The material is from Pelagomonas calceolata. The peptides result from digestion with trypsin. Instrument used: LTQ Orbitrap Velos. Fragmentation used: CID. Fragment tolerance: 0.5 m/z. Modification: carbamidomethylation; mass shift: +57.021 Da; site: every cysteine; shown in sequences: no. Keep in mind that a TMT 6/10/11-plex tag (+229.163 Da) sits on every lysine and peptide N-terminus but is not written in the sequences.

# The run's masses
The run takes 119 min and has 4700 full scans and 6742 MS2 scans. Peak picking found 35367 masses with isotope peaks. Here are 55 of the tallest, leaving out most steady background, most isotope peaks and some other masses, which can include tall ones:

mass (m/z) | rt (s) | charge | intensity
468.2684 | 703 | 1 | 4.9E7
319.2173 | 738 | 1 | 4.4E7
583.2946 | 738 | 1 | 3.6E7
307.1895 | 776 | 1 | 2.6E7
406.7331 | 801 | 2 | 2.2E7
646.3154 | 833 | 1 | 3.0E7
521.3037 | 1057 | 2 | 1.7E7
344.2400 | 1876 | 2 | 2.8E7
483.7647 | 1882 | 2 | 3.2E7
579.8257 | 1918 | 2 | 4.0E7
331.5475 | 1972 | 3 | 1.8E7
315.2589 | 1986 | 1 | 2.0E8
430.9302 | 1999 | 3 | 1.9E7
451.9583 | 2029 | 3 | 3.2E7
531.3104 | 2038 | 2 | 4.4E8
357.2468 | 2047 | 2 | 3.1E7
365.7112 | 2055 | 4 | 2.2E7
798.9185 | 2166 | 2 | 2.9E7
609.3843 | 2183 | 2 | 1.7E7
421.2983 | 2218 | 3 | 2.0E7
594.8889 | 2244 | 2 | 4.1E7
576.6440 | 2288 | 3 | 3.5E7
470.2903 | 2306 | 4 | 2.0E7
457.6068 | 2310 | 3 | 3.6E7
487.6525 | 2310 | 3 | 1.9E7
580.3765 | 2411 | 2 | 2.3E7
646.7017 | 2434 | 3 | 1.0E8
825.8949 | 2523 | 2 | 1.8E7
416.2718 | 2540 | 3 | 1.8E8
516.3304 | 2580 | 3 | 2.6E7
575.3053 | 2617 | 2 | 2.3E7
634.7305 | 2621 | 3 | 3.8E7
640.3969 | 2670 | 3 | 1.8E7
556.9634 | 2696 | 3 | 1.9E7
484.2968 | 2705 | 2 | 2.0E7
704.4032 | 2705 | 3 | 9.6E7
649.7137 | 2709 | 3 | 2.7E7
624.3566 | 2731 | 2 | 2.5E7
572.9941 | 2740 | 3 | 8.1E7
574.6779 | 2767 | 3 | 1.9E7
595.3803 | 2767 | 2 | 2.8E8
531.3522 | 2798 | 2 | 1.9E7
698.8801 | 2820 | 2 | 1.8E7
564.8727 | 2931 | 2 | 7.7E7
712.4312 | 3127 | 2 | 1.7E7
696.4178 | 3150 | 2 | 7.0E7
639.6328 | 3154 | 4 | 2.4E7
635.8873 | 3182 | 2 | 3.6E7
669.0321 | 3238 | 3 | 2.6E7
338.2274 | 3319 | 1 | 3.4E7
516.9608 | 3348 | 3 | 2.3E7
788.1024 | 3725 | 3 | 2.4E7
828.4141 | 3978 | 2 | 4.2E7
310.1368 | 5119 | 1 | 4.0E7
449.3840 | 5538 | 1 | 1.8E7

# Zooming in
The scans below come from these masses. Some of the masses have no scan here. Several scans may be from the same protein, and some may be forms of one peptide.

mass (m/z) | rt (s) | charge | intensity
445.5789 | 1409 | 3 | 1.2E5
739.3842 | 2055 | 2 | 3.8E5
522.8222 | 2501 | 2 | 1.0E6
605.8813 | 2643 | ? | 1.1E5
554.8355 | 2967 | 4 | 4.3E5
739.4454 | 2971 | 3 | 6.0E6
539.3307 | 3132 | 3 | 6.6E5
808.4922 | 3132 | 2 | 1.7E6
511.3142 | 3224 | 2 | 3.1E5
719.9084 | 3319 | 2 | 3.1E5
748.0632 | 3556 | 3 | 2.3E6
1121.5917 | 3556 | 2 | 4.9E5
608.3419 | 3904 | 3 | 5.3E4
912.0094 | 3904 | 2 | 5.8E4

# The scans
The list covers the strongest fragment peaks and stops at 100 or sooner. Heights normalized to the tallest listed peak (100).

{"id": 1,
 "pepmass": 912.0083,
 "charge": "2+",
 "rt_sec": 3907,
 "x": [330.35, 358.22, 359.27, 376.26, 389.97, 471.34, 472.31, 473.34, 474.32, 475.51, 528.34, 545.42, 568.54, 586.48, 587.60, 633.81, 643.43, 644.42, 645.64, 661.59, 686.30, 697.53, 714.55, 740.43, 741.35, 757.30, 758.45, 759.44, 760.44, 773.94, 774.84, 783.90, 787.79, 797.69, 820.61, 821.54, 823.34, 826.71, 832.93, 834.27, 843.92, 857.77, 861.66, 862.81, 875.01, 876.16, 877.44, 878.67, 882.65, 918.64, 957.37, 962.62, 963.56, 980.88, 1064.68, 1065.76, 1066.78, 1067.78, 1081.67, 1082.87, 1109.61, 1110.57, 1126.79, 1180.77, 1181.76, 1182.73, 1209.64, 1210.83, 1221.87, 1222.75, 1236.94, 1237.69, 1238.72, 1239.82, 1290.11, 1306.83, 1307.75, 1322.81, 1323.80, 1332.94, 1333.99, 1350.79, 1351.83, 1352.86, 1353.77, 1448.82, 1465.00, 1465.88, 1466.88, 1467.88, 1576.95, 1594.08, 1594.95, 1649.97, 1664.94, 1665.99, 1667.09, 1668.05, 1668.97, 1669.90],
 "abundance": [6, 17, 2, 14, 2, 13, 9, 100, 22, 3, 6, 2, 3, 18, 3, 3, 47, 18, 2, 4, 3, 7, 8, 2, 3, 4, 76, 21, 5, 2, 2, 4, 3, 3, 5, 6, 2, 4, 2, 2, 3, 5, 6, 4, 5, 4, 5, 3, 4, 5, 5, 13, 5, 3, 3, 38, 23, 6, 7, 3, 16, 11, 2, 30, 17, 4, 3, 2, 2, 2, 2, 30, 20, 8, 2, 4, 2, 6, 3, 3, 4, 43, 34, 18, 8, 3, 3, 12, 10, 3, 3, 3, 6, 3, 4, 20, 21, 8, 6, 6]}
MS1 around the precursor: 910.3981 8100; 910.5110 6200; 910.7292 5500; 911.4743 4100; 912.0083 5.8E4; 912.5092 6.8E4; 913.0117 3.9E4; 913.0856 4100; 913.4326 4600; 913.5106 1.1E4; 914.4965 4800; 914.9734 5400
Peak labels: 376.26 is y1+, 473.34 is y2+, 586.48 is y3+, 714.55 is y4+, 861.66 is y5+, 918.64 is y6+, 1065.76 is y7+, 1180.77 is y8+, 1465.88 is y11+, 358.22 is b1+, 471.34 is b2+, 528.34 is b3+, 643.43 is b4+, 758.45 is b5+, 962.62 is b7+, 1109.61 is b8+, 1237.69 is b9+, 1350.79 is b10+, 568.54 is y3-H2O+, 697.53 is y4-NH3+, 1448.82 is y11-NH3+, 740.43 is b5-H2O+, 741.35 is b5-NH3+, 330.35 is a1+, 1209.64 is a9+, 474.32 is y2+ isotope, 587.60 is y3+ isotope, 644.42 is b4+ isotope, 759.44 is b5+ isotope, 862.81 is y5+ isotope, 963.56 is b7+ isotope, 1066.78 is y7+ isotope, 1110.57 is b8+ isotope, 1181.76 is y8+ isotope, 1238.72 is b9+ isotope, 1351.83 is b10+ isotope, 1466.88 is y11+ isotope
Shortlist:
- QLGDDFGFQLPK	near certain, 99%

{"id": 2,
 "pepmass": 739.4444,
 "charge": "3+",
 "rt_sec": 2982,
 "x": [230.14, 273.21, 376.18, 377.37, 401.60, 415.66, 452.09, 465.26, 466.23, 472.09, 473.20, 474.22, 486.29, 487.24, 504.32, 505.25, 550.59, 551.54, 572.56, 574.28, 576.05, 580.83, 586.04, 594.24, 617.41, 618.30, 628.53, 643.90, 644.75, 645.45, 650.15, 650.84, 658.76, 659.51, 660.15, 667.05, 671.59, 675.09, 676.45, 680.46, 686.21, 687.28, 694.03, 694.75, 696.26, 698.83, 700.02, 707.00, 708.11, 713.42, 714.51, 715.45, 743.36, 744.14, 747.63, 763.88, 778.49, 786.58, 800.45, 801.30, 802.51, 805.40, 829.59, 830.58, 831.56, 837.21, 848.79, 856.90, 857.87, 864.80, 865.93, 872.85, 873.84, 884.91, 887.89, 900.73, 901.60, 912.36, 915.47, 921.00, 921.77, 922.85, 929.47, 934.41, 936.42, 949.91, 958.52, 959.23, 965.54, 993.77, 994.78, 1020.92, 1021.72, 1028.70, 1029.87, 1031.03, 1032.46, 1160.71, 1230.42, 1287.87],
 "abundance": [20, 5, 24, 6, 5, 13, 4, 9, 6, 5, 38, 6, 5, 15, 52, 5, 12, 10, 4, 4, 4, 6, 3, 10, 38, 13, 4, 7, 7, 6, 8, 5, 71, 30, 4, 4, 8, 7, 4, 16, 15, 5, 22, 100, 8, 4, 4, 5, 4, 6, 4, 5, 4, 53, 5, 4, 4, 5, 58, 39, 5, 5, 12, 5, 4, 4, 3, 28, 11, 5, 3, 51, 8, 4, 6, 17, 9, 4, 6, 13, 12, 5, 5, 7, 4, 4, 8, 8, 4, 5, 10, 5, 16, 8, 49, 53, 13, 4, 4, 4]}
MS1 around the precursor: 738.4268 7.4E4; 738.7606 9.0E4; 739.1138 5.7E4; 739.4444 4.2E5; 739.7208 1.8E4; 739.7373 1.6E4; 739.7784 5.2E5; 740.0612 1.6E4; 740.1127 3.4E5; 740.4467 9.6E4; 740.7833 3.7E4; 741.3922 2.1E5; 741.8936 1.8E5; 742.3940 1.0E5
Peak labels: 376.18 is y1+, 504.32 is y2+, 617.41 is y3+, 829.59 is y5+, 900.73 is y6+, 1029.87 is y7+, 1287.87 is y10+, 694.03 is y11++, 872.85 is y12++, 473.20 is b3+, 929.47 is b5+, 465.26 is b5++, 594.24 is b8++, 658.76 is b9++, 694.75 is b10++, 744.14 is b11++, 800.45 is b12++, 856.90 is b13++, 487.24 is y2-NH3+, 273.21 is a1+, 415.66 is b4++ or y5++, 921.00 is b14++ or y13-H2O++, 958.52 is y14++ or a6+, 377.37 is y1+ isotope, 474.22 is b3+ isotope, 505.25 is y2+ isotope, 618.30 is y3+ isotope, 901.60 is y6+ isotope
Shortlist:
- AGDKVGNSEAVLLQK	near certain, 99%

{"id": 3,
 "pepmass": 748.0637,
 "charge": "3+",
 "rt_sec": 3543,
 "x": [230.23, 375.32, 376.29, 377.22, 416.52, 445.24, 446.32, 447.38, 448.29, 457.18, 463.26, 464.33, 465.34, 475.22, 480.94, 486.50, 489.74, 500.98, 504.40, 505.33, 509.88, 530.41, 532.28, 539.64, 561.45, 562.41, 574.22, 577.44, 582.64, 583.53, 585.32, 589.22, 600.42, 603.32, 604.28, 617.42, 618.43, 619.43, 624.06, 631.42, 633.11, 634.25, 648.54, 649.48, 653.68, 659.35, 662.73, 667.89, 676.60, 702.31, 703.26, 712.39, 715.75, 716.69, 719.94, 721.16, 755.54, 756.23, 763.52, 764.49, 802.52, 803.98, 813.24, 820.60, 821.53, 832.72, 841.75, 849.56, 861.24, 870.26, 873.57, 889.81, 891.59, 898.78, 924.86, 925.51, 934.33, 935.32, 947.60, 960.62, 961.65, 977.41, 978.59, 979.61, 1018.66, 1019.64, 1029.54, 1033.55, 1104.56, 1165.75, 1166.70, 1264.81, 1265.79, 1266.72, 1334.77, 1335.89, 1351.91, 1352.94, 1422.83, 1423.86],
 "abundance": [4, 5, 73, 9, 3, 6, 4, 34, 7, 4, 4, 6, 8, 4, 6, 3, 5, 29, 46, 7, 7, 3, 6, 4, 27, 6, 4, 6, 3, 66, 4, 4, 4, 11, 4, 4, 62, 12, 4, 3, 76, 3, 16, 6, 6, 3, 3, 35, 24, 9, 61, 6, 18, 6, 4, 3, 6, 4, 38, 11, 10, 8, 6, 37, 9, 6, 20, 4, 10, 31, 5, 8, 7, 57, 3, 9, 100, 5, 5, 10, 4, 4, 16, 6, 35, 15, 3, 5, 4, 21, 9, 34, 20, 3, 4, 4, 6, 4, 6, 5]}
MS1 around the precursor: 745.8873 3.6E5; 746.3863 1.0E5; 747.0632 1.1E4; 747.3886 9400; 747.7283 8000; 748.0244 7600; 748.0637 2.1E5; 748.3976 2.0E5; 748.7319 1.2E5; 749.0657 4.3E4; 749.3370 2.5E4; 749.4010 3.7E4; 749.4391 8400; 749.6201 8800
Peak labels: 376.29 is y1+, 447.38 is y2+, 504.40 is y3+, 561.45 is y4+, 618.43 is y5+, 820.60 is y7+, 891.59 is y8+, 978.59 is y9+, 464.33 is b2+, 577.44 is b3+, 763.52 is b5+, 947.60 is b7+, 1018.66 is b8+, 1165.75 is b9+, 583.53 is b9++, 1264.81 is b10+, 633.11 is b10++, 1351.91 is b11+, 676.60 is b11++, 1422.83 is b12+, 755.54 is b13++, 841.75 is b15++, 870.26 is b16++, 898.78 is b17++, 934.33 is b18++, 600.42 is y5-H2O+, 802.52 is y7-H2O+, 873.57 is y8-H2O+, 960.62 is y9-H2O+, 703.26 is b12-H2O++, 803.98 is b14-H2O++, 861.24 is b16-H2O++, 648.54 is y12++ or b4+, 377.22 is y1+ isotope, 448.29 is y2+ isotope, 505.33 is y3+ isotope, 562.41 is y4+ isotope, 619.43 is y5+ isotope, 764.49 is b5+ isotope, 821.53 is y7+ isotope, 961.65 is y9-H2O+ isotope, 979.61 is y9+ isotope, 1019.64 is b8+ isotope, 1166.70 is b9+ isotope, 1265.79 is b10+ isotope, 1352.94 is b11+ isotope, 1423.86 is b12+ isotope
Shortlist:
- AYLADPSAFVSASDGGGAK	near certain, 99%

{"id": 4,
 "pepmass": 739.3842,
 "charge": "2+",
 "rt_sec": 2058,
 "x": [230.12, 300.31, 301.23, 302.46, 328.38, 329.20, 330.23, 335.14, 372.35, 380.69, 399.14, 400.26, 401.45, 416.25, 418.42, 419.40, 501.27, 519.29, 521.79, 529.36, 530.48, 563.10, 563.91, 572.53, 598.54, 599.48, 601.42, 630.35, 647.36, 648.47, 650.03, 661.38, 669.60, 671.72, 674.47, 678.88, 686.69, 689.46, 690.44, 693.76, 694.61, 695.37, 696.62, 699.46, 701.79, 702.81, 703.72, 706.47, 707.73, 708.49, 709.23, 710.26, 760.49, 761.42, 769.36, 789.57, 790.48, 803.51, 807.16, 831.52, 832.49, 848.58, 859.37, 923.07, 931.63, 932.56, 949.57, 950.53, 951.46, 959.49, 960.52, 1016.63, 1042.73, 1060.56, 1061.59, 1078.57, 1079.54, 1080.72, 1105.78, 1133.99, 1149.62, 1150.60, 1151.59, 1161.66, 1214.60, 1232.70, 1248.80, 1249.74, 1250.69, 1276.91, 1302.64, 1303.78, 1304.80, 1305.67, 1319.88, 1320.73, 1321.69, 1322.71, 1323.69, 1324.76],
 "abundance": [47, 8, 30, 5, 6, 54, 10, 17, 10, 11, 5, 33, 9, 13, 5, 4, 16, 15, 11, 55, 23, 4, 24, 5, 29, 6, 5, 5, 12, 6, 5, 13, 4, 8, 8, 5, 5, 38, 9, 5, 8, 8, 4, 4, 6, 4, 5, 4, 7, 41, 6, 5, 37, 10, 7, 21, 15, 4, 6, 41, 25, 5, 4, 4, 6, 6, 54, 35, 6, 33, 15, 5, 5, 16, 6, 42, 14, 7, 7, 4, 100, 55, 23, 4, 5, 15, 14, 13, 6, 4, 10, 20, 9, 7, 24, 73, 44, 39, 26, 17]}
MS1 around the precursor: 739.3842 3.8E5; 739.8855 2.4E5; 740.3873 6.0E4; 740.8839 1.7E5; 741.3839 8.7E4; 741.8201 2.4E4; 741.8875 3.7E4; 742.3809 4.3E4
Peak labels: 418.42 is y4+, 519.29 is y5+, 647.36 is y6+, 789.57 is y8+, 949.57 is y9+, 1078.57 is y10+, 1149.62 is y11+, 329.20 is b1+, 400.26 is b2+, 529.36 is b3+, 689.46 is b4+, 760.49 is b5+, 831.52 is b6+, 959.49 is b7+, 1060.56 is b8+, 1161.66 is b9+, 1232.70 is b10+, 1303.78 is b11+, 300.31 is y3-NH3+, 630.35 is y6-NH3+, 1042.73 is b8-H2O+, 1214.60 is b10-H2O+, 301.23 is a1+, 372.35 is a2+, 661.38 is a4+, 803.51 is a6+, 501.27 is y5-H2O+ or a3+, 401.45 is b2+ isotope, 530.48 is b3+ isotope, 648.47 is y6+ isotope, 690.44 is b4+ isotope, 761.42 is b5+ isotope, 832.49 is b6+ isotope, 950.53 is y9+ isotope, 960.52 is b7+ isotope, 1079.54 is y10+ isotope, 1150.60 is y11+ isotope, 1304.80 is b11+ isotope
Shortlist:
- VAECAAQTTAAR	near certain, 99%

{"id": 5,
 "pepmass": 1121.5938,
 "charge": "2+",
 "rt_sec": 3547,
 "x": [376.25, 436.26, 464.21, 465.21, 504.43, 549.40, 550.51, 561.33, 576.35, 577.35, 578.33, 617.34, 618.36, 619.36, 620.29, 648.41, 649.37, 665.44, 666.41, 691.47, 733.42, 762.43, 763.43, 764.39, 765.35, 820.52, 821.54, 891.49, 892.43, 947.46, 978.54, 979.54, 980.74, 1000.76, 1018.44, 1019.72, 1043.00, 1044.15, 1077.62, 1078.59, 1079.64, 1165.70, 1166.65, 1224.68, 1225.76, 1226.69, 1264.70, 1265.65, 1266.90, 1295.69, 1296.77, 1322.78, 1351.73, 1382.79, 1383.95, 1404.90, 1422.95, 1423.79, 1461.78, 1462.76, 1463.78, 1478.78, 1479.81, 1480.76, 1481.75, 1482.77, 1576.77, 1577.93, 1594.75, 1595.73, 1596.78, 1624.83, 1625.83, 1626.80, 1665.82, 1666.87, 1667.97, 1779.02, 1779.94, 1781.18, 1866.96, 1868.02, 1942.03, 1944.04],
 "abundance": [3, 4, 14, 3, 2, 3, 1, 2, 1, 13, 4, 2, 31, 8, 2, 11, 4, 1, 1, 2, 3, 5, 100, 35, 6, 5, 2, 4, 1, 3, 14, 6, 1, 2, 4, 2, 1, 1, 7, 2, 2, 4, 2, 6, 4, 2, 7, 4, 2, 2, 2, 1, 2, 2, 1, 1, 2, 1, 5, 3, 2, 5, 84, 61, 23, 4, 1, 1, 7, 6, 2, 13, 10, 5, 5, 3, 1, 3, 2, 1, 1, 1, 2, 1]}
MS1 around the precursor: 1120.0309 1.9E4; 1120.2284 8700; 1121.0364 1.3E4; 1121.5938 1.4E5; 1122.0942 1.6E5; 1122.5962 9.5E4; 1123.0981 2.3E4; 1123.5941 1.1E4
Same neutral mass as scan 3, in a different charge state and at about the same time. Shared peaks include that scan's b10+, b11+, y1+, y4+, y5+, y7+, y8+ and y9+.
Peak labels: 376.25 is y1+, 561.33 is y4+, 618.36 is y5+, 733.42 is y6+, 820.52 is y7+, 891.49 is y8+, 978.54 is y9+, 1077.62 is y10+, 1224.68 is y11+, 1295.69 is y12+, 1479.81 is y14+, 1594.75 is y15+, 1665.82 is y16+, 1779.02 is y17+, 464.21 is b2+, 577.35 is b3+, 648.41 is b4+, 763.43 is b5+, 947.46 is b7+, 1018.44 is b8+, 1165.70 is b9+, 1264.70 is b10+, 1351.73 is b11+, 1624.83 is b14+, 1866.96 is b18+, 1461.78 is y14-H2O+, 436.26 is a2+, 549.40 is a3+, 465.21 is b2+ isotope, 578.33 is b3+ isotope, 619.36 is y5+ isotope, 649.37 is b4+ isotope, 764.39 is b5+ isotope, 821.54 is y7+ isotope, 892.43 is y8+ isotope, 979.54 is y9+ isotope, 1078.59 is y10+ isotope, 1166.65 is b9+ isotope, 1225.76 is y11+ isotope, 1265.65 is b10+ isotope, 1296.77 is y12+ isotope, 1480.76 is y14+ isotope, 1595.73 is y15+ isotope, 1625.83 is b14+ isotope, 1666.87 is y16+ isotope, 1779.94 is y17+ isotope
Shortlist:
- AYLADPSAFVSASDGGGAK	near certain, 99%

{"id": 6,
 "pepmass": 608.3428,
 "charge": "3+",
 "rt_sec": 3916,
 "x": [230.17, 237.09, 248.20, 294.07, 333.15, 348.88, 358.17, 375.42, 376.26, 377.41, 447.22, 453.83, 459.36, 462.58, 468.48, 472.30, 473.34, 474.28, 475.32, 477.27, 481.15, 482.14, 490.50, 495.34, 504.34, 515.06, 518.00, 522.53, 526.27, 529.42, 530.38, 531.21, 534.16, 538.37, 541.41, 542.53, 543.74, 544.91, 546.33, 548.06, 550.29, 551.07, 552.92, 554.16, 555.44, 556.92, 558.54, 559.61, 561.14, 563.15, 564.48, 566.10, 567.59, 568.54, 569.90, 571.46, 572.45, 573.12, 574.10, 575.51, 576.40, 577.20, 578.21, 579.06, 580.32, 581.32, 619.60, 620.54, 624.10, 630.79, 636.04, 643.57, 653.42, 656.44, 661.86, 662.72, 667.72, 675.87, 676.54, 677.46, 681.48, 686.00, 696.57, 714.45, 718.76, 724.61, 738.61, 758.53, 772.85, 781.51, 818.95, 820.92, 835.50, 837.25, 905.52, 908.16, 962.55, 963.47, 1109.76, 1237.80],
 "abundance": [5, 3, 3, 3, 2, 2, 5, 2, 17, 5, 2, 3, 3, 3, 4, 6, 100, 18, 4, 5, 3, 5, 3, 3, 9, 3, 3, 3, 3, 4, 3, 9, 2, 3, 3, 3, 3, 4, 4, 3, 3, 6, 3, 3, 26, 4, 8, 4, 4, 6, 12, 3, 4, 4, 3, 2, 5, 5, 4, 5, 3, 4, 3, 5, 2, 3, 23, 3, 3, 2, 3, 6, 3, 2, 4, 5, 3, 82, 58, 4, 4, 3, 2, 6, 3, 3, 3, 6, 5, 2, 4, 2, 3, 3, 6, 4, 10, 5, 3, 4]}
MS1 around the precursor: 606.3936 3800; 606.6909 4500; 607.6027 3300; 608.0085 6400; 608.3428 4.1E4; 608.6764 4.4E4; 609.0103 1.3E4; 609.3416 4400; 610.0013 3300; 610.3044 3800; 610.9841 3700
Same neutral mass as scan 1, in a different charge state and at about the same time. Recurring here: scan 1's b4+, b5+, b7+, b9+, y1+, y2+ and y4+.
Peak labels: 376.26 is y1+, 473.34 is y2+, 714.45 is y4+, 643.57 is b4+, 758.53 is b5+, 905.52 is b6+, 962.55 is b7+, 555.44 is b8++, 1237.80 is b9+, 619.60 is b9++, 675.87 is b10++, 377.41 is y1+ isotope, 474.28 is y2+ isotope, 963.47 is b7+ isotope
Shortlist:
- QLGDDFGFQLPK	near certain, 99%

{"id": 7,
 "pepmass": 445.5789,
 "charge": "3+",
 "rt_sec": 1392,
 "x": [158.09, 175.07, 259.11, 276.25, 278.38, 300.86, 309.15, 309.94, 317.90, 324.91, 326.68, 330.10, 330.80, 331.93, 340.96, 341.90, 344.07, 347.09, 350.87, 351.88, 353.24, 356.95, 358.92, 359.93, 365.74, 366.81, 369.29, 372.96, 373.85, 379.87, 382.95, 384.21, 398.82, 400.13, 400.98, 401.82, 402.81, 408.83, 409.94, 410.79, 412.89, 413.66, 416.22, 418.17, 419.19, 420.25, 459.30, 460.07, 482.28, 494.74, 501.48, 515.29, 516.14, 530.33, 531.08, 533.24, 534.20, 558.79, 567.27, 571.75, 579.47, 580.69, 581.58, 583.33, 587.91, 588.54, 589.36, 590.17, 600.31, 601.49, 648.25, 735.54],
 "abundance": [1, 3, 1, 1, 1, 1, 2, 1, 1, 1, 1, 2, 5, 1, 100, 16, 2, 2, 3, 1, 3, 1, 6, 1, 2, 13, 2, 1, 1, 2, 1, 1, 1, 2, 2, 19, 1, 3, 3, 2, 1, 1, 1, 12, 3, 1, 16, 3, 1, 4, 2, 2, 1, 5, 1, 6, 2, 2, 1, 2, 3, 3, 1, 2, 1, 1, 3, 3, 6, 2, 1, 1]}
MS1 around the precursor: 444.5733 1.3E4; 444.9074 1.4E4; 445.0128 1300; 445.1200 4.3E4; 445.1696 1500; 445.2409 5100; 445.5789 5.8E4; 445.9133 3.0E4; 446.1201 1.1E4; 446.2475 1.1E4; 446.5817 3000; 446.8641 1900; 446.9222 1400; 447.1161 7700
Peak labels: 175.07 is y1+, 347.09 is y3+, 418.17 is y4+, 533.24 is y5+, 600.31 is b3+, 401.82 is b5++, 459.30 is b6++, 494.74 is b7++, 530.33 is b8++, 580.69 is b9++, 571.75 is b9-H2O++, 419.19 is y4+ isotope, 534.20 is y5+ isotope, 601.49 is b3+ isotope
Shortlist:
- RLTSDDAATR	near certain, 99%

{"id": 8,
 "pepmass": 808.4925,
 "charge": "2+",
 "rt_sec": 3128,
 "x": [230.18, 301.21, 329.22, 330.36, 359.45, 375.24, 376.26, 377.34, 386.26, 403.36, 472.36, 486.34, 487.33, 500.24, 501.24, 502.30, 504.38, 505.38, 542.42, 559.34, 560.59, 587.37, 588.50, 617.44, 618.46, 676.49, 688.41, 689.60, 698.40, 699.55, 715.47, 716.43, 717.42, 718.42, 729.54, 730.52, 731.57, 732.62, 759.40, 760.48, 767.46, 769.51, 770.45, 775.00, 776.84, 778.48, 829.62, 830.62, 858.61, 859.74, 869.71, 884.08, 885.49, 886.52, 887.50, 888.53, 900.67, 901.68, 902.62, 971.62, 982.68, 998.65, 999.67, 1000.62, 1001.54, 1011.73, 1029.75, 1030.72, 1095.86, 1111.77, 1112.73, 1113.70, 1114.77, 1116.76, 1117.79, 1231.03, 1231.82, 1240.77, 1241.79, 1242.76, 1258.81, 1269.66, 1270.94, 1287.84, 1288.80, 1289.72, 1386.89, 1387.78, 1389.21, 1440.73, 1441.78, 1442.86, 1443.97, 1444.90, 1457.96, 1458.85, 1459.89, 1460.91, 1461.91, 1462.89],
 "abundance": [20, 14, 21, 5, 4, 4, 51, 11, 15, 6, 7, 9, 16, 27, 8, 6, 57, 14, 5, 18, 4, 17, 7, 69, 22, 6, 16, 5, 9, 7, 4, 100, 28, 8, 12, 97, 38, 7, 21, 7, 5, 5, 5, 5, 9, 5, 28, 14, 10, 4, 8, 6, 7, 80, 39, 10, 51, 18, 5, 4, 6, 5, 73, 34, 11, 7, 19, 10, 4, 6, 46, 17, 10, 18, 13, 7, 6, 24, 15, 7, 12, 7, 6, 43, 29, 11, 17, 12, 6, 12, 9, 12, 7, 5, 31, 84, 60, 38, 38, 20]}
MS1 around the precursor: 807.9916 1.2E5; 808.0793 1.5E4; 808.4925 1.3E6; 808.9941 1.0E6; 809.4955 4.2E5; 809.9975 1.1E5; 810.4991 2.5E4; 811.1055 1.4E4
Compared with scan 2, this peptide measures about 600.34 Da lighter. Recurring here: that scan's y1+, y2+, y3+, y5+, y6+, y7+ and y10+. Shifted by that mass: that scan's b5+ to 329.22 (b1+ here).
Peak labels: 376.26 is y1+, 504.38 is y2+, 617.44 is y3+, 730.52 is y4+, 829.62 is y5+, 900.67 is y6+, 1029.75 is y7+, 1116.76 is y8+, 1287.84 is y10+, 329.22 is b1+, 386.26 is b2+, 500.24 is b3+, 587.37 is b4+, 716.43 is b5+, 886.52 is b7+, 999.67 is b8+, 1112.73 is b9+, 1240.77 is b10+, 486.34 is y2-H2O+, 487.33 is y2-NH3+, 1011.73 is y7-H2O+, 698.40 is b5-H2O+, 769.51 is b6-H2O+, 770.45 is b6-NH3+, 982.68 is b8-NH3+, 301.21 is a1+, 472.36 is a3+, 559.34 is a4+, 688.41 is a5+, 971.62 is a8+, 377.34 is y1+ isotope, 501.24 is b3+ isotope, 505.38 is y2+ isotope, 588.50 is b4+ isotope, 618.46 is y3+ isotope, 717.42 is b5+ isotope, 731.57 is y4+ isotope, 830.62 is y5+ isotope, 887.50 is b7+ isotope, 901.68 is y6+ isotope, 1000.62 is b8+ isotope, 1030.72 is y7+ isotope, 1113.70 is b9+ isotope, 1117.79 is y8+ isotope, 1241.79 is b10+ isotope, 1288.80 is y10+ isotope
Shortlist:
- VGNSEAVLLQK	near certain, 99%

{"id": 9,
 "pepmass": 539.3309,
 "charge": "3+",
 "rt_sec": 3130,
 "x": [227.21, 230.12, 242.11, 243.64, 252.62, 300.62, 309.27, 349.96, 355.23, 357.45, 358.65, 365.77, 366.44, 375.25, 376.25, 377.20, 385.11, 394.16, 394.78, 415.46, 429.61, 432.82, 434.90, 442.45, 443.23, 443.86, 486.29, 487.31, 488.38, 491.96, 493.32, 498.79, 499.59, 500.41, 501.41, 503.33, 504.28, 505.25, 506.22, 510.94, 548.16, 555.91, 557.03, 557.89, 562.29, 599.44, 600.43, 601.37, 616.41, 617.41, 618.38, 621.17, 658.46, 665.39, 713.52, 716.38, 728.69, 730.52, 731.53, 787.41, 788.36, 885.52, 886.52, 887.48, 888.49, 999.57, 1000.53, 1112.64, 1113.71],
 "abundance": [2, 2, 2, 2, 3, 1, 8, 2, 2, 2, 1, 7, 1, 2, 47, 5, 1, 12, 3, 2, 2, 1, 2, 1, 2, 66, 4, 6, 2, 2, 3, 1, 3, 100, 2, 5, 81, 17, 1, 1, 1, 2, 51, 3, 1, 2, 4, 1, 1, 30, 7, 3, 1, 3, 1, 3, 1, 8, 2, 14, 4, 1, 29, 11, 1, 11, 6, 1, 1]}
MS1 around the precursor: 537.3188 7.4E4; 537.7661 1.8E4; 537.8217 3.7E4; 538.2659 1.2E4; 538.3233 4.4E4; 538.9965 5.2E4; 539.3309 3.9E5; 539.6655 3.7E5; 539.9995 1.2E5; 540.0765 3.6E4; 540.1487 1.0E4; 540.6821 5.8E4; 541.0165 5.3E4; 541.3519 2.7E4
The same neutral mass as scan 8, in a different charge state and at about the same time. Shared peaks include scan 8's b5+, b7+, b8+, y1+, y2+, y3+ and y4+.
Peak labels: 376.25 is y1+, 504.28 is y2+, 252.62 is y2++, 617.41 is y3+, 309.27 is y3++, 730.52 is y4+, 365.77 is y4++, 716.38 is b5+, 787.41 is b6+, 394.16 is b6++, 886.52 is b7+, 443.86 is b7++, 999.57 is b8+, 500.41 is b8++, 557.03 is b9++, 486.29 is y2-H2O+, 487.31 is y2-NH3+, 600.43 is y3-NH3+, 377.20 is y1+ isotope, 488.38 is y2-NH3+ isotope, 505.25 is y2+ isotope, 601.37 is y3-NH3+ isotope, 618.38 is y3+ isotope, 731.53 is y4+ isotope, 788.36 is b6+ isotope, 887.48 is b7+ isotope, 1000.53 is b8+ isotope
Shortlist:
- VGNSEAVLLQK	near certain, 99%

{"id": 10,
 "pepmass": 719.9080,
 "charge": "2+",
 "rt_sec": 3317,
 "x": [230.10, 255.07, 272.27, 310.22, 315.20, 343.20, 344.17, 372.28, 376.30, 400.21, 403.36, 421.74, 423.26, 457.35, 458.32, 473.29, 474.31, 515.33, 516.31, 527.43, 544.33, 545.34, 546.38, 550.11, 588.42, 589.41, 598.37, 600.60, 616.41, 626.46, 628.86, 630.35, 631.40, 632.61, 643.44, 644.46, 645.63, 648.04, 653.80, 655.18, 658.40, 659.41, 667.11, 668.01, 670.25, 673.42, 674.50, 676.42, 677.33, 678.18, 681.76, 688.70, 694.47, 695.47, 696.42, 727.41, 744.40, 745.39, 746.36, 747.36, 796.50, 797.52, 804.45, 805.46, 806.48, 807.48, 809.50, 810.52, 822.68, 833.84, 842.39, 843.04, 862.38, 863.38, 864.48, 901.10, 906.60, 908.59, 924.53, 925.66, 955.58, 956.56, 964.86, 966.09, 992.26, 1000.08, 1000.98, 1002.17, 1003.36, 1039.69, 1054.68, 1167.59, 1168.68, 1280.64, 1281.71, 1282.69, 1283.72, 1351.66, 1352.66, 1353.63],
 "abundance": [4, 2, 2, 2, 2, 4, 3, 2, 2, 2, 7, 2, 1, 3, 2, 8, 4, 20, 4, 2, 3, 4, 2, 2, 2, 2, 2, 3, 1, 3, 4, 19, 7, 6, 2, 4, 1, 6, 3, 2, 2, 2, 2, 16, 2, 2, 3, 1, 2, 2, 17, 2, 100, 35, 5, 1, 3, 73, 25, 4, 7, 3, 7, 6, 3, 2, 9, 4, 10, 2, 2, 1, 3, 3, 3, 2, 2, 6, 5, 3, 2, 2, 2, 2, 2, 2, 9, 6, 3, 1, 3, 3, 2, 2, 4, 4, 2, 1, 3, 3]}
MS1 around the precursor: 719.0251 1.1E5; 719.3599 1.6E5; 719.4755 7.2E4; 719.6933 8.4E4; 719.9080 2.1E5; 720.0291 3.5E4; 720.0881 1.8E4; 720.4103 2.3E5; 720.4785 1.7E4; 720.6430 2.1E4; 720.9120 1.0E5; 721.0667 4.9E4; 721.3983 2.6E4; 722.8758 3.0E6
Peak labels: 694.47 is y6+, 809.50 is y7+, 924.53 is y8+, 400.21 is b2+, 515.33 is b3+, 630.35 is b4+, 745.39 is b5+, 842.39 is b6+, 955.58 is b7+, 1054.68 is b8+, 1167.59 is b9+, 516.31 is b3+ isotope, 631.40 is b4+ isotope, 695.47 is y6+ isotope, 746.36 is b5+ isotope, 810.52 is y7+ isotope, 925.66 is y8+ isotope, 956.56 is b7+ isotope, 1168.68 is b9+ isotope
Shortlist:
- GLDDDPIVIPR	near certain, 99%

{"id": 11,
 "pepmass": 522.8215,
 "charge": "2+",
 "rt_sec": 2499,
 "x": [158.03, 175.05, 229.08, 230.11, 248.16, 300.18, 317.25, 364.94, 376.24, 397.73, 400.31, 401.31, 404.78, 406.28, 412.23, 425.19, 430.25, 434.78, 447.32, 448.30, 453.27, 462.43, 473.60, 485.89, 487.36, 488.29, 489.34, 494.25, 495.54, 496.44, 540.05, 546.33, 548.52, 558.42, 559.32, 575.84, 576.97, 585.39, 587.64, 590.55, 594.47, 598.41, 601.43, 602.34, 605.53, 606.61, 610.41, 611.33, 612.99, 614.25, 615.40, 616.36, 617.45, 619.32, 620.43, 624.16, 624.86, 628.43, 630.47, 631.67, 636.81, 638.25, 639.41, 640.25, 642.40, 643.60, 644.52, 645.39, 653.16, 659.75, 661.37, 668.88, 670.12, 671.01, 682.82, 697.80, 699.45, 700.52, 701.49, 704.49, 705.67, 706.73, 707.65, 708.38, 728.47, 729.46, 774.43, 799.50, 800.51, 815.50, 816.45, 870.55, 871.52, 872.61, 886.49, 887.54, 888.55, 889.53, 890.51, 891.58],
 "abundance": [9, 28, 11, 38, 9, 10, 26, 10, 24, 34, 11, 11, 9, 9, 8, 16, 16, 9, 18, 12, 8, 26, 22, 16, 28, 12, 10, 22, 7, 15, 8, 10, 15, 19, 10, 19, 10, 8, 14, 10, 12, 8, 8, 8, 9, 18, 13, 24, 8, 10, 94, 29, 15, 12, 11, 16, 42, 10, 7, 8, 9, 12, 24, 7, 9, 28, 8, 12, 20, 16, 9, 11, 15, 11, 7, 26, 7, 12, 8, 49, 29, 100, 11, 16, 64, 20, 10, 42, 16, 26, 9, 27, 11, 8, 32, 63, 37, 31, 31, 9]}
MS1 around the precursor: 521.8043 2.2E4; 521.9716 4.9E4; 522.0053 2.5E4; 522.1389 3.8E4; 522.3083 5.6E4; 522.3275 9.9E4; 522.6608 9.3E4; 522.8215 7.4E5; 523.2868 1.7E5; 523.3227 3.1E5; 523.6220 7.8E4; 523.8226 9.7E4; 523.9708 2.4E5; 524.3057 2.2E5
Peak labels: 615.40 is y7+, 728.47 is y8+, 799.50 is b7+, 870.55 is b8+, 300.18 is y3-NH3+, 317.25 is y3+ or b1+, 430.25 is b2+ or y4+, 487.36 is b3+ or y5+, 558.42 is b4+ or y6+, 616.36 is y7+ isotope, 729.46 is y8+ isotope, 800.51 is b7+ isotope, 871.52 is b8+ isotope
Shortlist:
- SLGAGLAAR	near certain, 98%

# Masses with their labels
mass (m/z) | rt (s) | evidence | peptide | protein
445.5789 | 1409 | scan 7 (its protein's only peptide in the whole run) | RLTSDDAATR | Proline iminopeptidase (A0A8J2WY68) (rests on one peptide)
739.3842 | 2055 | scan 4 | VAECAAQTTAAR | Uncharacterized protein (A0A8J2X2X5)
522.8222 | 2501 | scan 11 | SLGAGLAAR | Uncharacterized protein (A0A8J2X2X5)
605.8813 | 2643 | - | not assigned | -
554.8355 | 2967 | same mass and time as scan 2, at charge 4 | AGDKVGNSEAVLLQK | Large ribosomal subunit protein uL10-like insertion domain-containing protein (A0A7S4ECC4)
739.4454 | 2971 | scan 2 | AGDKVGNSEAVLLQK | Large ribosomal subunit protein uL10-like insertion domain-containing protein (A0A7S4ECC4)
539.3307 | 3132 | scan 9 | VGNSEAVLLQK | Large ribosomal subunit protein uL10-like insertion domain-containing protein (A0A7S4ECC4)
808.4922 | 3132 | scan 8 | VGNSEAVLLQK | Large ribosomal subunit protein uL10-like insertion domain-containing protein (A0A7S4ECC4)
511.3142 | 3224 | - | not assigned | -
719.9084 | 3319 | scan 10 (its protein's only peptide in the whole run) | GLDDDPIVIPR | Glutamine--fructose-6-phosphate aminotransferase [isomerizing] (A0A7S3ZVU9) (rests on one peptide)
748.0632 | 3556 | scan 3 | AYLADPSAFVSASDGGGAK | Large ribosomal subunit protein uL10-like insertion domain-containing protein (A0A7S4ECC4)
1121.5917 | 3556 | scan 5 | AYLADPSAFVSASDGGGAK | Large ribosomal subunit protein uL10-like insertion domain-containing protein (A0A7S4ECC4)
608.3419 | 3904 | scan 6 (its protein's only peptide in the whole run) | QLGDDFGFQLPK | inorganic diphosphatase (A0A7S4E7X2) (rests on one peptide)
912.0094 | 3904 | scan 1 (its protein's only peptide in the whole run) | QLGDDFGFQLPK | inorganic diphosphatase (A0A7S4E7X2) (rests on one peptide)

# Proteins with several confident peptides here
- Scans 2, 3, 5, 8 and 9: 3 peptides of Large ribosomal subunit protein uL10-like insertion domain-containing protein (PCAL00307_LOCUS18985, A0A7S4ECC4). These scans cover residues 171-185 and 276-294 of its 329 residues.
- Scans 4 and 11: 2 peptides of Uncharacterized protein (PECAL_5P27880, A0A8J2X2X5). These scans cover residues 217-228 and 299-307 of its 494 residues.